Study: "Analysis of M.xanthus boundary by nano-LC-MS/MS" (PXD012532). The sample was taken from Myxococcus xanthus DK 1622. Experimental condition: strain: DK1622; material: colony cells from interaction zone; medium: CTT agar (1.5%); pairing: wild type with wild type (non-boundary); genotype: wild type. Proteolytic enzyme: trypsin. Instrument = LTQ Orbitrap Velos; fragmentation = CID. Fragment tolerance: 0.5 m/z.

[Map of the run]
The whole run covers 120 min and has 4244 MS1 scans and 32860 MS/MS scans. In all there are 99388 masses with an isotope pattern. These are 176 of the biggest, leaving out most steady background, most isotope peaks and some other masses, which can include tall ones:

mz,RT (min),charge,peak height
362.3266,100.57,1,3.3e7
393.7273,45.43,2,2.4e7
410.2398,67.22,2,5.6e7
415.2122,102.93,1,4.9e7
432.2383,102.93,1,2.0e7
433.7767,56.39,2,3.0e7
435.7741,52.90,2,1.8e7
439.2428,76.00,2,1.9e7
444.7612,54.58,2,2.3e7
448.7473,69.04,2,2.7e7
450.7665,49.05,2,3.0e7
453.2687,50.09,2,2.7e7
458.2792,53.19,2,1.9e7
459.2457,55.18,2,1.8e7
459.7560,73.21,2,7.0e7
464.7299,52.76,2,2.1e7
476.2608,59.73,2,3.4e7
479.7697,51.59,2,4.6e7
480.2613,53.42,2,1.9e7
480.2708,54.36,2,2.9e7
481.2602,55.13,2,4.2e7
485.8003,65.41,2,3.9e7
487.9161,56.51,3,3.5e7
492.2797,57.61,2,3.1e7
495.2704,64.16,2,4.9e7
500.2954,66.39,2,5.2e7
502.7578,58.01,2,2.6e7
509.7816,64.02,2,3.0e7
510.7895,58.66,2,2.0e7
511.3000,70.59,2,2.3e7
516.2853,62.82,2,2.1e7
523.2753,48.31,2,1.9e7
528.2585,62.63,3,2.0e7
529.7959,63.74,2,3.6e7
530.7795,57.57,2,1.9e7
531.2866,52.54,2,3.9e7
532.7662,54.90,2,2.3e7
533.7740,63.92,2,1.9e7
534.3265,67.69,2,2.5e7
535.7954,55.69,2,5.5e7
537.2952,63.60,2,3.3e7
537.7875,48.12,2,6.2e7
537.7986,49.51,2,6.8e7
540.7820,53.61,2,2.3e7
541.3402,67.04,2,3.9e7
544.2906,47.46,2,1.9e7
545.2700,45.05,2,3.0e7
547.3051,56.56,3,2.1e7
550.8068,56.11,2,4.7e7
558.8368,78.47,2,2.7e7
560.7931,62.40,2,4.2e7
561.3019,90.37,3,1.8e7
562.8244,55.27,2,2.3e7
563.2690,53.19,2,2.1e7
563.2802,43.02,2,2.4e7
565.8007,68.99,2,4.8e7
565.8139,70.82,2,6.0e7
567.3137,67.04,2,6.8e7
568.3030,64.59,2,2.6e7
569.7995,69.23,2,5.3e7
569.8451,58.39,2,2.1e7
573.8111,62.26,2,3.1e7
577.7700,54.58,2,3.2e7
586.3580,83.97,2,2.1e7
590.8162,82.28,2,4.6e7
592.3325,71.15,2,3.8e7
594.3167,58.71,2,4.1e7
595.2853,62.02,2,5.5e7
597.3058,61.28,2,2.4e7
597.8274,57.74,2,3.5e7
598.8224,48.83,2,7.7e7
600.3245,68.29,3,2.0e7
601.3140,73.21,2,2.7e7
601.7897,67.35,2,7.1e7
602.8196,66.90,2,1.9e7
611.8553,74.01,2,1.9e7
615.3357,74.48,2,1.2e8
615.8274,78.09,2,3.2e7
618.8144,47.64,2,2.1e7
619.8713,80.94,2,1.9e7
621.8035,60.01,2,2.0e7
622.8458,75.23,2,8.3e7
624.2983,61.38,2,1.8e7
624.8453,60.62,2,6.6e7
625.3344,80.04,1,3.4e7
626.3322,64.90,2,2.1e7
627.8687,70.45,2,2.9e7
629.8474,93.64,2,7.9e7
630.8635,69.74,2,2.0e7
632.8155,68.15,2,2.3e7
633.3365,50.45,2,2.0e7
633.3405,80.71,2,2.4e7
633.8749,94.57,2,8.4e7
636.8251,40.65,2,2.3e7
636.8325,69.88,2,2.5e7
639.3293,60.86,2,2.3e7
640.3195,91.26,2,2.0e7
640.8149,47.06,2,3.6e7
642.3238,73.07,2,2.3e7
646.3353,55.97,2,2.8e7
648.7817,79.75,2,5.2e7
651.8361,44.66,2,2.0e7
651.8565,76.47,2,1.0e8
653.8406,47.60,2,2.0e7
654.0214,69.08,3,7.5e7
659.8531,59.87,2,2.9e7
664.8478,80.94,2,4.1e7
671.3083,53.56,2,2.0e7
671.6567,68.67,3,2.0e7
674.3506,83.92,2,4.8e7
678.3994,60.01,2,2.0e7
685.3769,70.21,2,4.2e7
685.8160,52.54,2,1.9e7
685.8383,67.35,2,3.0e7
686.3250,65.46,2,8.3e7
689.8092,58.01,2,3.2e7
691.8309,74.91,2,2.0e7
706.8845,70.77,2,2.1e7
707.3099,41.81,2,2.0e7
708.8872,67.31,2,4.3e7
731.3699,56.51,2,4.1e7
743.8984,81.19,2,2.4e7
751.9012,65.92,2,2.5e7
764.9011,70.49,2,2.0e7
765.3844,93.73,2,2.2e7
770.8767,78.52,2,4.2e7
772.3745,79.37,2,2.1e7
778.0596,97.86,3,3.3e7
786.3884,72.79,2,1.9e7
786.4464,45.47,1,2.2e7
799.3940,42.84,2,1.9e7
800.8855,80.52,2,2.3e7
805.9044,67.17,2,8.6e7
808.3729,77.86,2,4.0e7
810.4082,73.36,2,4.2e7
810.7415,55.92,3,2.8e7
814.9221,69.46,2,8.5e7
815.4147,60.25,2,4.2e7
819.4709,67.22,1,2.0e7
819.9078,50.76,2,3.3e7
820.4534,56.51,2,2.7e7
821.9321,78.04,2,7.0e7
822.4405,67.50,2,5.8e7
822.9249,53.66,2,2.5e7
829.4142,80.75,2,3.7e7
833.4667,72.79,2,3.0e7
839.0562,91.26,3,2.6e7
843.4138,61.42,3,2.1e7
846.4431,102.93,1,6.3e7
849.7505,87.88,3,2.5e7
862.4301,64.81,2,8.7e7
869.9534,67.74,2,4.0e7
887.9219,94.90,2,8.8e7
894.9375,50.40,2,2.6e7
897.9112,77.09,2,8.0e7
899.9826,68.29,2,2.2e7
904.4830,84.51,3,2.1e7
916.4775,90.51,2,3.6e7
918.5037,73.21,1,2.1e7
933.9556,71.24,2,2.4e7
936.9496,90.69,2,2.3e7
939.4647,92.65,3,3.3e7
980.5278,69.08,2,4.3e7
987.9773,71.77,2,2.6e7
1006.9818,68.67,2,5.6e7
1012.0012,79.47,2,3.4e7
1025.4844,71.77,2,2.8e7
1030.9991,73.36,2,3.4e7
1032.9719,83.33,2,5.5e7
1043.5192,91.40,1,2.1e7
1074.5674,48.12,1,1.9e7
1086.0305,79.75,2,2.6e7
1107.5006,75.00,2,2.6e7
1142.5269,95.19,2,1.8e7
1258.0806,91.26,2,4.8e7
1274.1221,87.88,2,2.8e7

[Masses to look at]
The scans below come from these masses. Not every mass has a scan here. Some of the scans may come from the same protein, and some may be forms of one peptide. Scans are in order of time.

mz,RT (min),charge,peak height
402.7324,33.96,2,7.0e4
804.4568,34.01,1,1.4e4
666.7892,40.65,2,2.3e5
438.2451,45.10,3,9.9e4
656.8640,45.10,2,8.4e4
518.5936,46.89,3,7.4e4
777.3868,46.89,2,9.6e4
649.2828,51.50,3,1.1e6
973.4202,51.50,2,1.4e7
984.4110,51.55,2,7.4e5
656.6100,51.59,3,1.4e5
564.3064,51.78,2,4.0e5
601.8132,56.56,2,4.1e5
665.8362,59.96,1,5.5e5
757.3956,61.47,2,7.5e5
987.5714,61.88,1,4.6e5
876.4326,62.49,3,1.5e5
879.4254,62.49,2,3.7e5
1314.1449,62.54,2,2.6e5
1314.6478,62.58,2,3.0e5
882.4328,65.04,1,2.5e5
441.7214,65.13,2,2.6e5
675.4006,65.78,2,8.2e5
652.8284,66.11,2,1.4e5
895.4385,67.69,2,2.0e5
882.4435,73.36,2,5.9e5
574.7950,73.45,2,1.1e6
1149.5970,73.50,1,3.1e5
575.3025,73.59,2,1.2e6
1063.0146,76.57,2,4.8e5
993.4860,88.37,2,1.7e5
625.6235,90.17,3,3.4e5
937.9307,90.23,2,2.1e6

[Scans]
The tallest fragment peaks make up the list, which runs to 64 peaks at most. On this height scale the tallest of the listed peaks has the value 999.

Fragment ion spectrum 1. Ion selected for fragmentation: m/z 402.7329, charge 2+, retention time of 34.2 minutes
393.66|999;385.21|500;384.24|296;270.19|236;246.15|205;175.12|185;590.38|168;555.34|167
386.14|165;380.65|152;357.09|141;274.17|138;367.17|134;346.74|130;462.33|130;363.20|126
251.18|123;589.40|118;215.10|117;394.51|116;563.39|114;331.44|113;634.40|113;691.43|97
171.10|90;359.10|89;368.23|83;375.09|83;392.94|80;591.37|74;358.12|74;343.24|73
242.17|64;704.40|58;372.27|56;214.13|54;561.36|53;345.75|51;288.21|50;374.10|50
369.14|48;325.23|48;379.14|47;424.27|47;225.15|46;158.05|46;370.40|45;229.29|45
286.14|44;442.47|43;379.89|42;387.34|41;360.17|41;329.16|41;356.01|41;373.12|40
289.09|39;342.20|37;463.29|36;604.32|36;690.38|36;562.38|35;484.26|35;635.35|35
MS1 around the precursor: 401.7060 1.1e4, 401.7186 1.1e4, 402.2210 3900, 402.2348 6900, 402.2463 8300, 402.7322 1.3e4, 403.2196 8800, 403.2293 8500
Peptide: LGATVTSR
ID confidence: 99%
Labelled peaks: 171.10 [b2]; 175.12 [y1]; 214.13 [a3]; 242.17 [b3]; 325.23 [b4-H2O]; 343.24 [b4]; 363.20 [y3]; 393.66 [prec-H2O^2+]; 424.27 [b5-H2O]; 462.33 [y4]; 463.29 [y4 M+1]; 563.39 [y5]; 634.40 [y6]; 635.35 [y6 M+1]; 691.43 [y7]

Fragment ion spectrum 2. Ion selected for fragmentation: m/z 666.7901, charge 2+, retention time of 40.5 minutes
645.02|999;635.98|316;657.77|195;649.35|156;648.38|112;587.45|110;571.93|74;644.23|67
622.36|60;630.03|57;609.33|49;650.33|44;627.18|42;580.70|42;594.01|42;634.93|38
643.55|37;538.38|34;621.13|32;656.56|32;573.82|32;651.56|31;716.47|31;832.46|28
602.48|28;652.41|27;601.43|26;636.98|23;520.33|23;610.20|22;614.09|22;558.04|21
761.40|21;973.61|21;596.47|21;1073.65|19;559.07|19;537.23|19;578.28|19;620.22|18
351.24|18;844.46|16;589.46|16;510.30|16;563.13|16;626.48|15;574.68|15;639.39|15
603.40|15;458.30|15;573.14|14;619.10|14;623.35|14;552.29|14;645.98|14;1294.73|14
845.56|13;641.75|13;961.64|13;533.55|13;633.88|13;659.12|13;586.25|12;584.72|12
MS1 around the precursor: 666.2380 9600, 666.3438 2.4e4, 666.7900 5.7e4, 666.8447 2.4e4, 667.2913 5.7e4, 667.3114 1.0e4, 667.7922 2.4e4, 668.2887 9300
Peptide: DAANEASAHDFGK
ID confidence: 90%
Labelled peaks: 538.38 [y10^2+]; 573.82 [y11^2+]; 609.33 [y12^2+]; 657.77 [prec-H2O^2+]; 761.40 [y7]; 832.46 [y8]

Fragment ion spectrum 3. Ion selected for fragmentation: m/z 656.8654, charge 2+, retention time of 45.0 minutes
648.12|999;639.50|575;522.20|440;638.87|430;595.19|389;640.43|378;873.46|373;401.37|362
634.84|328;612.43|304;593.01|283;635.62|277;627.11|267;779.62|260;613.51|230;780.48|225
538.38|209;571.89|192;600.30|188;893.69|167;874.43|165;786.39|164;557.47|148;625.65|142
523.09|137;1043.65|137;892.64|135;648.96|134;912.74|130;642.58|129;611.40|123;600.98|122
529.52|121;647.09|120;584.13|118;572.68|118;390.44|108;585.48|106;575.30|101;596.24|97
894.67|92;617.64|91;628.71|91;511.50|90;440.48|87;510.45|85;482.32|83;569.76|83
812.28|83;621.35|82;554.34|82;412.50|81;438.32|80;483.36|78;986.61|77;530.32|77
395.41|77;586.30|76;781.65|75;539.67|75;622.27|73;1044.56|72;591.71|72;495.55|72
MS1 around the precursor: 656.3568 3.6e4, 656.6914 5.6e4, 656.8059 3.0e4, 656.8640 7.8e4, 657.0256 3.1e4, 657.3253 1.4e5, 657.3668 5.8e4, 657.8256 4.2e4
Peptide: LGVGLSEQKPER
ID confidence: 99%
Labelled peaks: 401.37 [y3]; 440.48 [b5]; 522.20 [y9^2+]; 529.52 [y4]; 571.89 [y10^2+]; 600.30 [y11^2+]; 648.12 [prec-H2O^2+]; 786.39 [y6]; 873.46 [y7]; 874.43 [y7 M+1]; 986.61 [y8]; 1043.65 [y9]; 1044.56 [y9 M+1]

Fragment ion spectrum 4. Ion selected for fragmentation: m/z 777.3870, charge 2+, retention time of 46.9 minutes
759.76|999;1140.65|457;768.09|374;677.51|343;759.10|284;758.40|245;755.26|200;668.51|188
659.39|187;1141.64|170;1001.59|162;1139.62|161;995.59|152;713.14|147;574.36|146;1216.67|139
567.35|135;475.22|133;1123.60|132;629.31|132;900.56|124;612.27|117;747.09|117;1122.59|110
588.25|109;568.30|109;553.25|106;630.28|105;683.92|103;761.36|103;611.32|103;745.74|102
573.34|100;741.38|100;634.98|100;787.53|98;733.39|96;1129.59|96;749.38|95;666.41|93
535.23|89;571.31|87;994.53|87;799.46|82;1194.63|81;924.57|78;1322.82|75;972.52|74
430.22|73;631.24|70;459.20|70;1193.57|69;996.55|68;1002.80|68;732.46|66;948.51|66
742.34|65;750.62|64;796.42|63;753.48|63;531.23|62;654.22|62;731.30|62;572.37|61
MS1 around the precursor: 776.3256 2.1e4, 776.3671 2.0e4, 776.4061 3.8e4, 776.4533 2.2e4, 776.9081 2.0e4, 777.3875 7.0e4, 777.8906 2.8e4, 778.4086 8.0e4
Peptide: EAHSQTLQAIQDGR
ID confidence: 99%
Labelled peaks: 475.22 [y4]; 535.23 [b5-H2O]; 553.25 [b5]; 571.31 [y5-NH3]; 588.25 [y5]; 654.22 [b6]; 659.39 [y6]; 677.51 [y12^2+]; 713.14 [y13^2+]; 749.38 [b7-H2O]; 768.09 [prec-H2O^2+]; 787.53 [y7]; 900.56 [y8]; 948.51 [b9-H2O]; 1001.59 [y9]; 1129.59 [y10]; 1216.67 [y11]; 1322.82 [b12]

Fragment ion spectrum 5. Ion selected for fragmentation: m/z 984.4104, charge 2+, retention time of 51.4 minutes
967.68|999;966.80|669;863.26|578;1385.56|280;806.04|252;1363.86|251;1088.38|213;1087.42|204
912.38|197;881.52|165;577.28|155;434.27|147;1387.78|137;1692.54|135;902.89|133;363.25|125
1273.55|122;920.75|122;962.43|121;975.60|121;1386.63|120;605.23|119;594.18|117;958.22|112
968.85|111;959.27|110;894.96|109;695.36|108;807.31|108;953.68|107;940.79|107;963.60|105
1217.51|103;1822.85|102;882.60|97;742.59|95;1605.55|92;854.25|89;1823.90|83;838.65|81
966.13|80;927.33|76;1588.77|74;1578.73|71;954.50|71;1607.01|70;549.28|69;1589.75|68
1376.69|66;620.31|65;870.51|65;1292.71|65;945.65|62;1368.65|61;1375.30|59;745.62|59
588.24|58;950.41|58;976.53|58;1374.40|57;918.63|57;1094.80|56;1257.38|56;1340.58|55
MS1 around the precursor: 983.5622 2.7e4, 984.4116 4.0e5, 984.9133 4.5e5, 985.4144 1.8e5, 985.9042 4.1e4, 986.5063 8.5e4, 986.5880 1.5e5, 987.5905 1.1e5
Peptide: NENGPAPAGQEWTC[Carbamidomethyl]ASEK plus a sodium ion in place of a proton (+21.982 Da), site not determined
ID confidence: 90%
Labelled peaks: 363.25 [y3]; 434.27 [y4]; 577.28 [y5-NH3]; 594.18 [y5]; 695.36 [y6]; 806.04 [y15^2+]; 863.26 [y16^2+]; 881.52 [y7]; 882.60 [y7 M+1]; 927.33 [y17^2+]; 975.60 [prec-H2O^2+]; 1087.42 [b11]; 1217.51 [y10]; 1273.55 [b12]; 1368.65 [y12-NH3]; 1385.56 [y12]; 1386.63 [y12 M+1]; 1605.55 [b15]; 1692.54 [b16]

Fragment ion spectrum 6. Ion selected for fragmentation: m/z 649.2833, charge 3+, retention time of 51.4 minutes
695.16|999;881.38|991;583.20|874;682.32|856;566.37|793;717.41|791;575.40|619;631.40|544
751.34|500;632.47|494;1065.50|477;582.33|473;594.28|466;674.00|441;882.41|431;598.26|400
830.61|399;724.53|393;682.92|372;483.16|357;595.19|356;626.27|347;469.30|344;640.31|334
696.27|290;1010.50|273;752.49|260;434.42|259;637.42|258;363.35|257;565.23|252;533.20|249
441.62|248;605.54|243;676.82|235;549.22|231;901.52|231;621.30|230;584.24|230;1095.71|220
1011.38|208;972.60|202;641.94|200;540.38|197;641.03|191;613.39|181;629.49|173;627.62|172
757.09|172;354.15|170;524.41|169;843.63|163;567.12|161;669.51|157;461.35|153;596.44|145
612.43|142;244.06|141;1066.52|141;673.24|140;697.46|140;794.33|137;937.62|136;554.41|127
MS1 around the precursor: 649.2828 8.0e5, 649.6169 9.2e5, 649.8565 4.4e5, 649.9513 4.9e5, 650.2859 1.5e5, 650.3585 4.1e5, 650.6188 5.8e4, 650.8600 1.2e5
Against scan 5, the neutral mass is about 21.98 Da lighter. Shared peaks include scan 5's y5, y6 and y7. Moved by the same mass: scan 5's b11 to 1065.50.
Peptide: NENGPAPAGQEWTC[Carbamidomethyl]ASEK
ID confidence: 99%
Labelled peaks: 244.06 [b2]; 524.41 [b11-H2O^2+]; 533.20 [b11^2+]; 565.23 [b6-H2O]; 583.20 [b6]; 584.24 [b6 M+1]; 594.28 [y5]; 598.26 [y10^2+]; 626.27 [b12^2+]; 676.82 [b13^2+]; 682.32 [y12^2+]; 695.16 [y6]; 696.27 [y6 M+1]; 751.34 [b8]; 752.49 [b8 M+1]; 757.09 [b14^2+]; 881.38 [y7]; 882.41 [y7 M+1]; 1010.50 [y8]; 1011.38 [y8 M+1]; 1065.50 [b11]; 1066.52 [b11 M+1]

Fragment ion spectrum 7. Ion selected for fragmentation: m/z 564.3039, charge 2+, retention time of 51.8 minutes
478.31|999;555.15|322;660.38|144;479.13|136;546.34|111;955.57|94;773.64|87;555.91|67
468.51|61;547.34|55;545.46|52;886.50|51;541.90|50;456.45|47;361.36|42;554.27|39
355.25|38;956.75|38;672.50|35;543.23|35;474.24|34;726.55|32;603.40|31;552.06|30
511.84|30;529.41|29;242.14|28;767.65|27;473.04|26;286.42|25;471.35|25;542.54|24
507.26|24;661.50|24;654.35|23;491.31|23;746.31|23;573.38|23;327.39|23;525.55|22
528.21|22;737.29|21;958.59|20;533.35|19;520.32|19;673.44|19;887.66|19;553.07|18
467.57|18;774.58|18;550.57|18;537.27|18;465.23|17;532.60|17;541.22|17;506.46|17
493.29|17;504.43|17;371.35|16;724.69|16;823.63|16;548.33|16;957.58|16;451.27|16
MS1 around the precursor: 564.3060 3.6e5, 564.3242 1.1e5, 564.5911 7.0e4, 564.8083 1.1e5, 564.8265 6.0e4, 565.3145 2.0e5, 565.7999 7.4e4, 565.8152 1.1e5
Peptide: ATPGEVVIGER
ID confidence: 99%
Labelled peaks: 242.14 [a3]; 327.39 [b4]; 361.36 [y3]; 474.24 [y4]; 478.31 [y9^2+]; 573.38 [y5]; 672.50 [y6]; 673.44 [y6 M+1]; 767.65 [b8]; 955.57 [y9]; 956.75 [y9 M+1]

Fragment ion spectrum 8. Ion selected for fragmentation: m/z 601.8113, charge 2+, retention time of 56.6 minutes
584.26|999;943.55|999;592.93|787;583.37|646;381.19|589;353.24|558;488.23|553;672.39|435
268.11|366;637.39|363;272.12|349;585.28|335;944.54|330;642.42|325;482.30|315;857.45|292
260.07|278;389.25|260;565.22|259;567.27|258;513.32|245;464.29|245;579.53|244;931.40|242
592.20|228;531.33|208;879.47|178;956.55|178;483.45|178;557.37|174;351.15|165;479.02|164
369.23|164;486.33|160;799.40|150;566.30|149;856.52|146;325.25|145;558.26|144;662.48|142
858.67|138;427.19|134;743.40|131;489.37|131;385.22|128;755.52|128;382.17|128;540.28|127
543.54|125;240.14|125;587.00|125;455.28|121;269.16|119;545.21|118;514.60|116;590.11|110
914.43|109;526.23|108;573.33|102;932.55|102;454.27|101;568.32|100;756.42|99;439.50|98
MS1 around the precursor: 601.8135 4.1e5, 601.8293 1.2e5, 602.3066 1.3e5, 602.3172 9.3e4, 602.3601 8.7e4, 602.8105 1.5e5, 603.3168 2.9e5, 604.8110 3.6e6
Peptide: MQSTLEQLPR
ID confidence: 99%
Labelled peaks: 260.07 [b2]; 272.12 [y2]; 385.22 [y3]; 513.32 [y4]; 592.93 [prec-H2O^2+]; 642.42 [y5]; 755.52 [y6]; 856.52 [y7]; 914.43 [b8-NH3]; 931.40 [b8]; 932.55 [b8 M+1]; 943.55 [y8]; 944.54 [y8 M+1]

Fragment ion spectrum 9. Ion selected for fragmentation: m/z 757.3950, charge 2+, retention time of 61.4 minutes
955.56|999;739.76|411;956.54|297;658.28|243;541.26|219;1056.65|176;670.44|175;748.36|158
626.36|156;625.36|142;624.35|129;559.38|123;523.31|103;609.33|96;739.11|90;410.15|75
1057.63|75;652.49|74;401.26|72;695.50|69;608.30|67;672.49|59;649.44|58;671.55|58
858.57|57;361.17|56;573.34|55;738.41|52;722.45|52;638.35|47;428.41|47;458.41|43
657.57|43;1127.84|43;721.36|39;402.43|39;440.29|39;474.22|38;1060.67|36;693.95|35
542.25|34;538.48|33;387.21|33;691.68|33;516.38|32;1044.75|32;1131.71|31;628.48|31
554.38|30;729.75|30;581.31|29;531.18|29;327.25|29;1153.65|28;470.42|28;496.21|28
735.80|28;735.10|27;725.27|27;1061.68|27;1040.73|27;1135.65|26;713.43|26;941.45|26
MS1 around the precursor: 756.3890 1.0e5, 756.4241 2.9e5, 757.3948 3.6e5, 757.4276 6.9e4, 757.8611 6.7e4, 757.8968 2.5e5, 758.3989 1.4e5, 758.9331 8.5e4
Relative to scan 7, the neutral mass is about 386.18 Da heavier. Shared peaks include scan 7's y3, y5, y6 and y9. Moved by the same mass: scan 7's b4 to 713.43 (b8 here), b8 to 1153.65 (b12 here).
Peptide: LSADATPGEVVIGER
ID confidence: 99%
Labelled peaks: 361.17 [y3]; 387.21 [b4]; 401.26 [y7^2+]; 440.29 [b5-H2O]; 458.41 [b5]; 541.26 [b6-H2O]; 542.25 [b6-H2O M+1]; 559.38 [b6]; 573.34 [y5]; 638.35 [b7-H2O]; 672.49 [y6]; 695.50 [b8-H2O]; 713.43 [b8]; 748.36 [prec-H2O^2+]; 858.57 [y8]; 941.45 [b10]; 955.56 [y9]; 956.54 [y9 M+1]; 1040.73 [b11]; 1056.65 [y10]; 1057.63 [y10 M+1]; 1135.65 [b12-H2O]; 1153.65 [b12]

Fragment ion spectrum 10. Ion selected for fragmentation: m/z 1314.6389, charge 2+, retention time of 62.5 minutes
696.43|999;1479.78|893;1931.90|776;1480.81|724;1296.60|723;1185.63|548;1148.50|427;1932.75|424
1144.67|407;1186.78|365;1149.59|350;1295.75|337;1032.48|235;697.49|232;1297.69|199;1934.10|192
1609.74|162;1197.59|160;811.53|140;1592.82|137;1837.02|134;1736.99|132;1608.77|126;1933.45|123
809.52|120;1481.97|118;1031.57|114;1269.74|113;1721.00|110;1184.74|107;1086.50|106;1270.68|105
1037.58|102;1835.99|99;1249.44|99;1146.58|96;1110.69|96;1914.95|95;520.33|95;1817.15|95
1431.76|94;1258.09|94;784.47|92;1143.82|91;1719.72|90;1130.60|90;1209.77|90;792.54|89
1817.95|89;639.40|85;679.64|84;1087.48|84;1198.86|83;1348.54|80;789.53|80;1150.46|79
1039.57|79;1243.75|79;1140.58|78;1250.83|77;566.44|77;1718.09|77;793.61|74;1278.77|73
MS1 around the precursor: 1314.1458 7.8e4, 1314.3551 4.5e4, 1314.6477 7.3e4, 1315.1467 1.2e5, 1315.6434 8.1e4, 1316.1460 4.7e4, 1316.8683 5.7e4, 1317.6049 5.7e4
Peptide: LPEPEPEVQEPGGASAEVDPNAAPVK with an M+1 precursor
ID confidence: 75%
Labelled peaks: 566.44 [b5]; 696.43 [y7]; 697.49 [y7 M+1]; 792.54 [b7]; 811.53 [y8]; 1031.57 [y21^2+]; 1039.57 [y10]; 1110.69 [y11]; 1130.60 [b10-H2O]; 1144.67 [y23^2+]; 1148.50 [b10]; 1149.59 [b10 M+1]; 1197.59 [y12]; 1250.83 [y13-H2O]; 1258.09 [y25^2+]; 1479.78 [y16]; 1480.81 [y16 M+1]; 1608.77 [y17]; 1736.99 [y18]; 1835.99 [y19]; 1837.02 [y19 M+1]; 1914.95 [b19-NH3]; 1931.90 [b19]; 1932.75 [b19 M+1]

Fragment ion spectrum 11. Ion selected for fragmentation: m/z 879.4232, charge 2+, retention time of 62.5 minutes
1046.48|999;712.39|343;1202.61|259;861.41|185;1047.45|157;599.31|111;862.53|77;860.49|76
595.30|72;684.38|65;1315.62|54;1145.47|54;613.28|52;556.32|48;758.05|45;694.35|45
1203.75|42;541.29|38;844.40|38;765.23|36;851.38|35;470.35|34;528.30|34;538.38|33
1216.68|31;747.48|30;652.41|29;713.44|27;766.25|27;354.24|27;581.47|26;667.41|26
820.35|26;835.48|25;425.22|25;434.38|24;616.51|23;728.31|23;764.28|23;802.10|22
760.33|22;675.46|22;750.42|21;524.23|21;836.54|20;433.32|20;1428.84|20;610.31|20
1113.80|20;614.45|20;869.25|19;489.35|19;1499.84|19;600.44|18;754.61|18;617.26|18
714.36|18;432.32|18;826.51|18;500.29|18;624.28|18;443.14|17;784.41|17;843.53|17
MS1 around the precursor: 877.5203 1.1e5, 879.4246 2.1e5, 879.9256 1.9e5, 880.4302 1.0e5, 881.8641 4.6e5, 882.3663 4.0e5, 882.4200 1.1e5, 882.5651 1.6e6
Peptide: EIEAIGVPEDGDVESAK
ID confidence: 90%
Labelled peaks: 354.24 [b3-H2O]; 425.22 [b4-H2O]; 434.38 [y4]; 528.30 [a5]; 538.38 [b5-H2O]; 556.32 [b5]; 595.30 [b6-H2O]; 613.28 [b6]; 614.45 [b6 M+1]; 684.38 [a7]; 694.35 [b7-H2O]; 712.39 [b7]; 713.44 [b7 M+1]; 820.35 [y8]; 1046.48 [y10]; 1047.45 [y10 M+1]; 1145.47 [y11]; 1202.61 [y12]; 1203.75 [y12 M+1]; 1315.62 [y13]

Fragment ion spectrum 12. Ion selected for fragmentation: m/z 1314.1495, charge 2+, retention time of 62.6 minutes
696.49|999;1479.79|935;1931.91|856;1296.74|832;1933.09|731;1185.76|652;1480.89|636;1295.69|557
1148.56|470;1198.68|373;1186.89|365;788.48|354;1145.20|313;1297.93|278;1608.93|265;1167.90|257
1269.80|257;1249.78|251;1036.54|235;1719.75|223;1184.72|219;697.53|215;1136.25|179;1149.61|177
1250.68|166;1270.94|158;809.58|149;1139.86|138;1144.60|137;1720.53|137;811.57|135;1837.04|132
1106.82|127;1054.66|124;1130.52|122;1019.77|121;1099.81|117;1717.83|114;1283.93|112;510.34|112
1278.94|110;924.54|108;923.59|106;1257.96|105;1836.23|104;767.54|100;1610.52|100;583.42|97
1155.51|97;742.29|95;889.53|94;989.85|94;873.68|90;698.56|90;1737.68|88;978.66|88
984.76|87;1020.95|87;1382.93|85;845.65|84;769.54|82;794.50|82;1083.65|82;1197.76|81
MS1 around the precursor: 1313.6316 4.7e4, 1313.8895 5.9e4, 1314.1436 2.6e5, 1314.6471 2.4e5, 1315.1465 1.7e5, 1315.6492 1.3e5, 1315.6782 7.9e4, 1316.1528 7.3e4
Peptide: LPEPEPEVQEPGGASAEVDPNAAPVK
ID confidence: 90%
Labelled peaks: 696.49 [y7]; 697.53 [y7 M+1]; 794.50 [y8-NH3]; 811.57 [y8]; 1130.52 [b10-H2O]; 1144.60 [y23^2+]; 1148.56 [b10]; 1149.61 [b10 M+1]; 1197.76 [y12]; 1479.79 [y16]; 1480.89 [y16 M+1]; 1608.93 [y17]; 1717.83 [b17]; 1931.91 [b19]; 1933.09 [b19 M+1]

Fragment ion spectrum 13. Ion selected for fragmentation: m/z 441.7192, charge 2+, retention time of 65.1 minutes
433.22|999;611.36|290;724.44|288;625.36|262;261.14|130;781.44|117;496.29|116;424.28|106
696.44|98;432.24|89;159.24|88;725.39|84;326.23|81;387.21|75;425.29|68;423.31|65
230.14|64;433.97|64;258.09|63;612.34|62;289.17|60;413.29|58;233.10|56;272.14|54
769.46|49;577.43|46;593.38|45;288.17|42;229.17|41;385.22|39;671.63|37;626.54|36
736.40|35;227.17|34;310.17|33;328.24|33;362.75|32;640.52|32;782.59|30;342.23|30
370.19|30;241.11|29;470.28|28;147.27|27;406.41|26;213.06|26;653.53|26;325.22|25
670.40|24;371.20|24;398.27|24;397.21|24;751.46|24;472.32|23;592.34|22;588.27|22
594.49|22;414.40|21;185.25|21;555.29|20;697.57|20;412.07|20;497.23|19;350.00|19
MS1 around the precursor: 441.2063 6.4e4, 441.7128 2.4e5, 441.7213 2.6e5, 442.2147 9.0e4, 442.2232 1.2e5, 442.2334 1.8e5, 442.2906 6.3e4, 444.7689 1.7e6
Peptide: TGLDWYK
ID confidence: 99%
Labelled peaks: 147.27 [y1]; 272.14 [b3]; 310.17 [y2]; 387.21 [b4]; 433.22 [prec-H2O^2+]; 496.29 [y3]; 497.23 [y3 M+1]; 555.29 [b5-H2O]; 593.38 [y4-H2O]; 594.49 [y4-H2O M+1]; 611.36 [y4]; 612.34 [y4 M+1]; 724.44 [y5]; 725.39 [y5 M+1]; 736.40 [b6]; 781.44 [y6]; 782.59 [y6 M+1]

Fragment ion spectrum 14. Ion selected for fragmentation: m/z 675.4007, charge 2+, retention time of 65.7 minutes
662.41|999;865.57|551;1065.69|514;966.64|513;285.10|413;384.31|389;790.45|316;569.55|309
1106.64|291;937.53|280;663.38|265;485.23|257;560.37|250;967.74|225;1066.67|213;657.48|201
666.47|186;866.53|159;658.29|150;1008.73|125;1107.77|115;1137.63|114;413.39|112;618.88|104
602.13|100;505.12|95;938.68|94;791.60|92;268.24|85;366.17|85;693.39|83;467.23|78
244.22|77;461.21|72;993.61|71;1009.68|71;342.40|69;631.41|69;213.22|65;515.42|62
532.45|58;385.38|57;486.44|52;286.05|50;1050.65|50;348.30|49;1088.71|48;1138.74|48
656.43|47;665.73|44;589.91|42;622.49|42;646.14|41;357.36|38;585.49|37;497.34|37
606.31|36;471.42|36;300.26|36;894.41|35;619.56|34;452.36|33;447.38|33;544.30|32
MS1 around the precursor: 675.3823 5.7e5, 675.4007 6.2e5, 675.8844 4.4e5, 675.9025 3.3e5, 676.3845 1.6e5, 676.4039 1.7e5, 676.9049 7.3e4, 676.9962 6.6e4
Peptide: FHVTPGGVVVIPK
ID confidence: 99%
Labelled peaks: 244.22 [y2]; 285.10 [b2]; 357.36 [y3]; 366.17 [b3-H2O]; 384.31 [b3]; 385.38 [b3 M+1]; 467.23 [b4-H2O]; 485.23 [b4]; 602.13 [y12^2+]; 666.47 [prec-H2O^2+]; 865.57 [y9]; 866.53 [y9 M+1]; 894.41 [b9]; 966.64 [y10]; 967.74 [y10 M+1]; 993.61 [b10]; 1065.69 [y11]; 1066.67 [y11 M+1]; 1088.71 [b11-H2O]; 1106.64 [b11]; 1107.77 [b11 M+1]

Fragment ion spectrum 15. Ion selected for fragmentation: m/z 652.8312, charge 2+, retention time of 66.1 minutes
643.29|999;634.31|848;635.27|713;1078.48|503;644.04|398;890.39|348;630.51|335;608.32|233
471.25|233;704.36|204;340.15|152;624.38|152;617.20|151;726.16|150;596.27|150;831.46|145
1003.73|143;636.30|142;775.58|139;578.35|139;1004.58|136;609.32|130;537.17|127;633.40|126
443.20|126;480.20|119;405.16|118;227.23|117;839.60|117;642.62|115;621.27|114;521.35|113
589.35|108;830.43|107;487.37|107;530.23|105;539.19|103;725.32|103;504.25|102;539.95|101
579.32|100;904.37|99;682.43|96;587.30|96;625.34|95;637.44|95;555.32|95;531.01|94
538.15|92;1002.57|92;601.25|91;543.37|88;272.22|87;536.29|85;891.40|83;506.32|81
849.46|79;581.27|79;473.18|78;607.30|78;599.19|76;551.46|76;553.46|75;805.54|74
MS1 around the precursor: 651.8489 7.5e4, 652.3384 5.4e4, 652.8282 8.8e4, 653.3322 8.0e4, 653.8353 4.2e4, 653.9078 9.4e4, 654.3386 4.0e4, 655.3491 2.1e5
Peptide: ILGMDAAEVTER
ID confidence: 99%
Labelled peaks: 227.23 [b2]; 405.16 [y3]; 504.25 [y4]; 530.23 [b5]; 596.27 [y11^2+]; 601.25 [b6]; 633.40 [y5]; 704.36 [y6]; 890.39 [y8]; 891.40 [y8 M+1]; 1078.48 [y10]

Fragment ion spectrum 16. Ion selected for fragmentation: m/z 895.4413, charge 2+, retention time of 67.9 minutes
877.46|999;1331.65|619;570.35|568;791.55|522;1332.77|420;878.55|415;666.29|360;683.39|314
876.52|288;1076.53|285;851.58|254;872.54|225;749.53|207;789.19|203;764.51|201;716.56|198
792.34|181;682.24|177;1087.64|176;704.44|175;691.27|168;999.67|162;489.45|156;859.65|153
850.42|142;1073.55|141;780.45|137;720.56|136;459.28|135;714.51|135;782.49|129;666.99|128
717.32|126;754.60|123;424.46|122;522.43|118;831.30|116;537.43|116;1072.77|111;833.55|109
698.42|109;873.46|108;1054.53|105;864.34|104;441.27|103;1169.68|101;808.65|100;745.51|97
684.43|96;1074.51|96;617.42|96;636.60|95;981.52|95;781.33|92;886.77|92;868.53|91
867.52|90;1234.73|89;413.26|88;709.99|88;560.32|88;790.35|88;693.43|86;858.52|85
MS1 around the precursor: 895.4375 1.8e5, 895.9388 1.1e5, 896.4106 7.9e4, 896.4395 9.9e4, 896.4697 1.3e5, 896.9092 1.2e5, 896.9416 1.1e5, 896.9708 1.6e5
Peptide: LESEPGTWVSGSASGLGR
ID confidence: 90%
Labelled peaks: 441.27 [b4-H2O]; 459.28 [b4]; 489.45 [y5]; 560.32 [y6]; 666.29 [y14^2+]; 704.44 [y8]; 714.51 [b7]; 791.55 [y9]; 872.54 [a8 or y10-H2O]; 886.77 [prec-H2O^2+]; 981.52 [b9-H2O]; 999.67 [b9]; 1076.53 [y11]; 1234.73 [y13]; 1331.65 [y14]; 1332.77 [y14 M+1]

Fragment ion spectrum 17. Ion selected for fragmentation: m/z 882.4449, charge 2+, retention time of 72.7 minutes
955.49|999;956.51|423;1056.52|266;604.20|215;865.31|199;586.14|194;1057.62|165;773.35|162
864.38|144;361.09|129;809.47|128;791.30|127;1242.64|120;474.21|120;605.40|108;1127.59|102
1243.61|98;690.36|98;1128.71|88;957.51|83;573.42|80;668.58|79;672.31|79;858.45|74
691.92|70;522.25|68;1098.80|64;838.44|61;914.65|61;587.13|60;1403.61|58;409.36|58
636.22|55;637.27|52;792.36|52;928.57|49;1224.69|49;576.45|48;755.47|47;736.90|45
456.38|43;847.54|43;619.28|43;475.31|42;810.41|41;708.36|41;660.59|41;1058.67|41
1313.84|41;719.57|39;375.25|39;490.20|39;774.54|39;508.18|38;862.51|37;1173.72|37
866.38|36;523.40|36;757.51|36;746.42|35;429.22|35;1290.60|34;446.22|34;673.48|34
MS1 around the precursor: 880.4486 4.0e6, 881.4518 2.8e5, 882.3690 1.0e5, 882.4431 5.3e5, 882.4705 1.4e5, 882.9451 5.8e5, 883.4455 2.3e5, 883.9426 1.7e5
Compared with scan 9, this peptide measures about 250.10 Da heavier. Recurring here: that scan's y3, y5, y6, y8, y9 and y10. Moved by the same mass: that scan's b4 to 637.27 (b6 here), b5 to 708.36 (b7 here), b6 to 809.47 (b8 here), b11 to 1290.60 (b13 here), b12 to 1403.61 (b14 here).
Peptide: YSLSADATPGEVVIGER
ID confidence: 99%
Labelled peaks: 361.09 [y3]; 474.21 [y4]; 475.31 [y4 M+1]; 522.25 [b5]; 573.42 [y5]; 619.28 [b6-H2O]; 637.27 [b6]; 672.31 [y6]; 673.48 [y6 M+1]; 690.36 [b7-H2O]; 708.36 [b7]; 757.51 [y15^2+]; 791.30 [b8-H2O]; 792.36 [b8-H2O M+1]; 809.47 [b8]; 810.41 [b8 M+1]; 858.45 [y8]; 955.49 [y9]; 956.51 [y9 M+1]; 1056.52 [y10]; 1057.62 [y10 M+1]; 1127.59 [y11]; 1128.71 [y11 M+1]; 1224.69 [y12-H2O]; 1242.64 [y12]; 1243.61 [y12 M+1]; 1290.60 [b13]; 1403.61 [b14]

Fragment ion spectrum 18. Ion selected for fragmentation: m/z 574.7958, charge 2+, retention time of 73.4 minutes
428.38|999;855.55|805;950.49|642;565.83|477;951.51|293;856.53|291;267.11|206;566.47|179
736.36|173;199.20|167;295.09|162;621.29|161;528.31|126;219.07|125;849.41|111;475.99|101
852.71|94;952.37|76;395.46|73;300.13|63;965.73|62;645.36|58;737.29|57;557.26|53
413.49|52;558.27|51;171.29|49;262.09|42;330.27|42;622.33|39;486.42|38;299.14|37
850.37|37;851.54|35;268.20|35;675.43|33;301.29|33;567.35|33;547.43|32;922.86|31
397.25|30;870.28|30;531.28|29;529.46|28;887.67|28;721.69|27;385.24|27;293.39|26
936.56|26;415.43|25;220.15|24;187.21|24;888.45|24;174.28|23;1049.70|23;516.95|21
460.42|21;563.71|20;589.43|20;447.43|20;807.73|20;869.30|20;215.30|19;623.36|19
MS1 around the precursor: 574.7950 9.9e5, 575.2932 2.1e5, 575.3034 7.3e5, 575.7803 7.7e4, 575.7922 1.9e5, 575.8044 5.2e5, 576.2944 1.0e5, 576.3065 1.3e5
Peptide: VVTLDPFDDK
ID confidence: 99%
Labelled peaks: 171.29 [a2]; 199.20 [b2]; 262.09 [y2]; 300.13 [b3]; 385.24 [a4]; 475.99 [y8^2+]; 528.31 [b5]; 529.46 [b5 M+1]; 565.83 [prec-H2O^2+]; 621.29 [y5]; 622.33 [y5 M+1]; 736.36 [y6]; 737.29 [y6 M+1]; 849.41 [y7]; 850.37 [y7 M+1]; 950.49 [y8]; 951.51 [y8 M+1]

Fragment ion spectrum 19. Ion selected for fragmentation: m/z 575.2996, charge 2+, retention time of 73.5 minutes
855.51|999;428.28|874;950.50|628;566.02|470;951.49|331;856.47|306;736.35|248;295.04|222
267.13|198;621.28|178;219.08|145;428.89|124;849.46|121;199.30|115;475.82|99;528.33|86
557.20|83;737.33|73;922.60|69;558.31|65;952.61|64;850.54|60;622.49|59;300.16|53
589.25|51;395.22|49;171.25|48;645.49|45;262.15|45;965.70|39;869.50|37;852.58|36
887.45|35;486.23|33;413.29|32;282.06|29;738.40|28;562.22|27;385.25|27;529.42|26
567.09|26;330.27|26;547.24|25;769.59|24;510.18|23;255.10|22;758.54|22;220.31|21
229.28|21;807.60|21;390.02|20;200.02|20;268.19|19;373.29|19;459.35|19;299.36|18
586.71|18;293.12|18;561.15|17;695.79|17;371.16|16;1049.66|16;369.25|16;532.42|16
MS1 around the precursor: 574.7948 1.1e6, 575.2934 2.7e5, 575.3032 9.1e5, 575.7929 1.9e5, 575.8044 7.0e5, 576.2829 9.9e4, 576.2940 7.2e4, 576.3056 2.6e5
Peptide: VVTLDPFDDK with an M+1 precursor
ID confidence: 99%
Labelled peaks: 171.25 [a2]; 199.30 [b2]; 262.15 [y2]; 300.16 [b3]; 385.25 [a4]; 395.22 [b4-H2O]; 413.29 [b4]; 475.82 [y8^2+]; 528.33 [b5]; 529.42 [b5 M+1]; 566.02 [prec-H2O^2+]; 621.28 [y5]; 736.35 [y6]; 737.33 [y6 M+1]; 849.46 [y7]; 850.54 [y7 M+1]; 869.50 [b8-H2O]; 887.45 [b8]; 950.50 [y8]; 951.49 [y8 M+1]

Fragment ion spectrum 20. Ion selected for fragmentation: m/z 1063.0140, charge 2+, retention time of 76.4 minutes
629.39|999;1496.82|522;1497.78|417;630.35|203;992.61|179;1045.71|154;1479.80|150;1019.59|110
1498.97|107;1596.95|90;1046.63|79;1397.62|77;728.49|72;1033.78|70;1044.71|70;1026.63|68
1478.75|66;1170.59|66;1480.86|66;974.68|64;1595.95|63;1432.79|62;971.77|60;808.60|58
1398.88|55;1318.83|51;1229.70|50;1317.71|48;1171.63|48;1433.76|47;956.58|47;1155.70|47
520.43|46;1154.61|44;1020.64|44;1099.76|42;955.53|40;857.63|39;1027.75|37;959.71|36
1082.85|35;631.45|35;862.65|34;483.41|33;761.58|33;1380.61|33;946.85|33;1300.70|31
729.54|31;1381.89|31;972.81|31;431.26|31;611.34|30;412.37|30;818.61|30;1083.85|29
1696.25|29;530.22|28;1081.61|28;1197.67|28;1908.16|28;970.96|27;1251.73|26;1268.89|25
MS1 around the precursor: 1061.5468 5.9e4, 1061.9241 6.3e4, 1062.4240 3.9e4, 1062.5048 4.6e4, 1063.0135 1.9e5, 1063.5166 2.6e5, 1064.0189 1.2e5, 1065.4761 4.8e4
Peptide: APVYVYDFAQNEVPGQEAK
ID confidence: 99%
Labelled peaks: 431.26 [b4]; 530.22 [b5]; 611.34 [y6-H2O]; 629.39 [y6]; 630.35 [y6 M+1]; 728.49 [y7]; 729.54 [y7 M+1]; 808.60 [b7]; 857.63 [y8]; 955.53 [b8]; 971.77 [y9]; 972.81 [y9 M+1]; 1026.63 [b9]; 1081.61 [y10-H2O]; 1099.76 [y10]; 1154.61 [b10]; 1170.59 [y11]; 1171.63 [y11 M+1]; 1251.73 [b11-NH3]; 1268.89 [b11]; 1300.70 [y12-NH3]; 1317.71 [y12]; 1380.61 [b12-NH3]; 1397.62 [b12]; 1432.79 [y13]; 1433.76 [y13 M+1]; 1478.75 [b13-H2O]; 1479.80 [b13-NH3]; 1480.86 [b13-NH3 M+1]; 1496.82 [b13]; 1497.78 [b13 M+1]; 1595.95 [y14]; 1908.16 [b17]

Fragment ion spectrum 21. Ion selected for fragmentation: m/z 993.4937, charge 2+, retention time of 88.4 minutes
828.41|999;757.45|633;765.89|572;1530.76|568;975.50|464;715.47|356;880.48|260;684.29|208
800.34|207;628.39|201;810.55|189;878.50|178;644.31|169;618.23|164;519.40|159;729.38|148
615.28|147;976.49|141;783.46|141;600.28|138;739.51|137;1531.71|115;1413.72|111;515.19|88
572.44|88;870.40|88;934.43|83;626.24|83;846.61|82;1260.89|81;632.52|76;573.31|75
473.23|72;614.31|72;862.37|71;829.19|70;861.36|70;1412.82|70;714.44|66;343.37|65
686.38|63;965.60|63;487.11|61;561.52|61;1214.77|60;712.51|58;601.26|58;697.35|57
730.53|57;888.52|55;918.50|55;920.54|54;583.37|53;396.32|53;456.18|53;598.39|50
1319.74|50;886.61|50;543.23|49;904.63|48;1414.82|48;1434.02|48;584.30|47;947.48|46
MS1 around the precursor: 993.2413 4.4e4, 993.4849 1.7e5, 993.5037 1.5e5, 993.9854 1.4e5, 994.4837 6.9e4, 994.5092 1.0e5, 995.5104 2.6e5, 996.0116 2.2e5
Peptide: NVEIPPGMTIGFDPVEDR
ID confidence: 90%
Labelled peaks: 343.37 [b3]; 456.18 [b4]; 598.39 [y5-NH3]; 615.28 [y5]; 632.52 [b6-H2O]; 765.89 [y14^2+]; 810.55 [a8]; 934.43 [y8]; 1319.74 [y12-NH3]; 1530.76 [y14]; 1531.71 [y14 M+1]

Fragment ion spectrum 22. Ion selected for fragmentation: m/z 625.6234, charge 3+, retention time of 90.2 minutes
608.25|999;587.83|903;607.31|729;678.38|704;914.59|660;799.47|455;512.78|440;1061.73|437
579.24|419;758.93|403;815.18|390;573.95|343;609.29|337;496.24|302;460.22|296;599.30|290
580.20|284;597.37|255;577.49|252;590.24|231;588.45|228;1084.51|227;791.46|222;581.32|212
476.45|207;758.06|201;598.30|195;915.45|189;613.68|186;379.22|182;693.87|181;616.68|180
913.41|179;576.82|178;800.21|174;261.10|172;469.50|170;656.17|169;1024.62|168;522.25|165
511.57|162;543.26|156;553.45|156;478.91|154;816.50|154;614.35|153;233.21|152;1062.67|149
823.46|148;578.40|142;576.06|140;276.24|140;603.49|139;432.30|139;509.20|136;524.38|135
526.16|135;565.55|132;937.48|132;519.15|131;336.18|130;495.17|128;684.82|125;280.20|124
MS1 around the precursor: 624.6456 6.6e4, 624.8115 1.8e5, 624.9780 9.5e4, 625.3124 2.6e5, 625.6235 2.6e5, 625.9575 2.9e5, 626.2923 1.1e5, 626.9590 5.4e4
Peptide: GAYDDTWQFITTDVSR
ID confidence: 90%
Labelled peaks: 379.22 [a4]; 469.50 [b8^2+]; 476.45 [y4]; 522.25 [b5]; 577.49 [y5]; 599.30 [b10^2+]; 678.38 [y6]; 758.06 [b13^2+]; 791.46 [y7]; 937.48 [b8]; 1084.51 [b9]

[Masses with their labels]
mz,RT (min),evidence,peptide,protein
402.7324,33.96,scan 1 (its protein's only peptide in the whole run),LGATVTSR,Uncharacterized protein (Q1D9P7) (rests on one peptide)
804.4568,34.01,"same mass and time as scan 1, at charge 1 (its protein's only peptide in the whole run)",LGATVTSR,Uncharacterized protein (Q1D9P7) (rests on one peptide)
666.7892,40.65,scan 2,DAANEASAHDFGK,glgC
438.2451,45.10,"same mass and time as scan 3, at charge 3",LGVGLSEQKPER,WD domain G-beta repeat protein (Q1DEA5)
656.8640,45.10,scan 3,LGVGLSEQKPER,WD domain G-beta repeat protein (Q1DEA5)
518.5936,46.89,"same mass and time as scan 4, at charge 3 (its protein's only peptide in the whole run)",EAHSQTLQAIQDGR,Uncharacterized protein (Q1DD66) (rests on one peptide)
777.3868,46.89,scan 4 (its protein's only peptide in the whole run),EAHSQTLQAIQDGR,Uncharacterized protein (Q1DD66) (rests on one peptide)
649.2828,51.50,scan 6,NENGPAPAGQEWTC[Carbamidomethyl]ASEK,Lipoprotein (Q1CY27)
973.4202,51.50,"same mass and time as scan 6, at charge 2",NENGPAPAGQEWTC[Carbamidomethyl]ASEK,Lipoprotein (Q1CY27)
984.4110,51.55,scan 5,"NENGPAPAGQEWTC[Carbamidomethyl]ASEK, carrying a sodium ion in place of a proton (+21.982 Da) at an undetermined site",Lipoprotein (Q1CY27)
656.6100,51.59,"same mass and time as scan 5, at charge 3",NENGPAPAGQEWTC[Carbamidomethyl]ASEK with a sodium ion in place of a proton (+21.982 Da); the site is not settled,Lipoprotein (Q1CY27)
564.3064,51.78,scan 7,ATPGEVVIGER,Lipoprotein (Q1CY27)
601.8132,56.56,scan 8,MQSTLEQLPR,Lipoprotein (Q1D0I5)
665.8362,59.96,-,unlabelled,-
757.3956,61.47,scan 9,LSADATPGEVVIGER,Lipoprotein (Q1CY27)
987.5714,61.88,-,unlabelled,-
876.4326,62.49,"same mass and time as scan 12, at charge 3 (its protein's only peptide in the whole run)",LPEPEPEVQEPGGASAEVDPNAAPVK,gspC (rests on one peptide)
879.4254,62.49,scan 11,EIEAIGVPEDGDVESAK,Beta-ketoacyl synthase family protein (Q1D018)
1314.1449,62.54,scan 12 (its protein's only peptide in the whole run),LPEPEPEVQEPGGASAEVDPNAAPVK,gspC (rests on one peptide)
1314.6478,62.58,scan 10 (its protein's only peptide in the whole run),LPEPEPEVQEPGGASAEVDPNAAPVK with an M+1 precursor (uncertain),"gspC, if the peptide is right (rests on one peptide)"
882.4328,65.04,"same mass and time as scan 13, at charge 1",TGLDWYK,glgC
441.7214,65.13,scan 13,TGLDWYK,glgC
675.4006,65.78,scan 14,FHVTPGGVVVIPK,glgC
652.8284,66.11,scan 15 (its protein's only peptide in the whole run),ILGMDAAEVTER,Uncharacterized protein (Q1DCE8) (rests on one peptide)
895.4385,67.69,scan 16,LESEPGTWVSGSASGLGR,WD domain G-beta repeat protein (Q1DEA5)
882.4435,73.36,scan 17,YSLSADATPGEVVIGER,Lipoprotein (Q1CY27)
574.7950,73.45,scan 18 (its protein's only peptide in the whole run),VVTLDPFDDK,Peptidase M54 (Q1D0R1) (rests on one peptide)
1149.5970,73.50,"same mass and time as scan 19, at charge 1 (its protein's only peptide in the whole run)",VVTLDPFDDK with an M+1 precursor,Peptidase M54 (Q1D0R1) (rests on one peptide)
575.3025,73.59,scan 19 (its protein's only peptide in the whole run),VVTLDPFDDK with an M+1 precursor,Peptidase M54 (Q1D0R1) (rests on one peptide)
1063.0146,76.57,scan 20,APVYVYDFAQNEVPGQEAK,glgC
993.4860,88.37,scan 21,NVEIPPGMTIGFDPVEDR,glgC
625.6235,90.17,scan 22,GAYDDTWQFITTDVSR,Lipoprotein (Q1CY27)
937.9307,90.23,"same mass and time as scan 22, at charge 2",GAYDDTWQFITTDVSR,Lipoprotein (Q1CY27)

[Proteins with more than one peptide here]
- Scans 2, 13, 14, 20 and 21: 5 peptides of Glucose-1-phosphate adenylyltransferase (glgC, Q1DC47). These scans cover residues 91-97, 212-224, 234-252, 372-389 and 392-404 of its 409 residues.
- Scans 3 and 16: 2 peptides of WD domain G-beta repeat protein (MXAN_0752, Q1DEA5). These scans cover residues 38-55 and 396-407 of its 547 residues.
- Scans 5, 6, 7, 9, 17 and 22: 5 peptides of Lipoprotein (MXAN_6574, Q1CY27). These scans cover residues 112-129 and 439-471 of its 513 residues.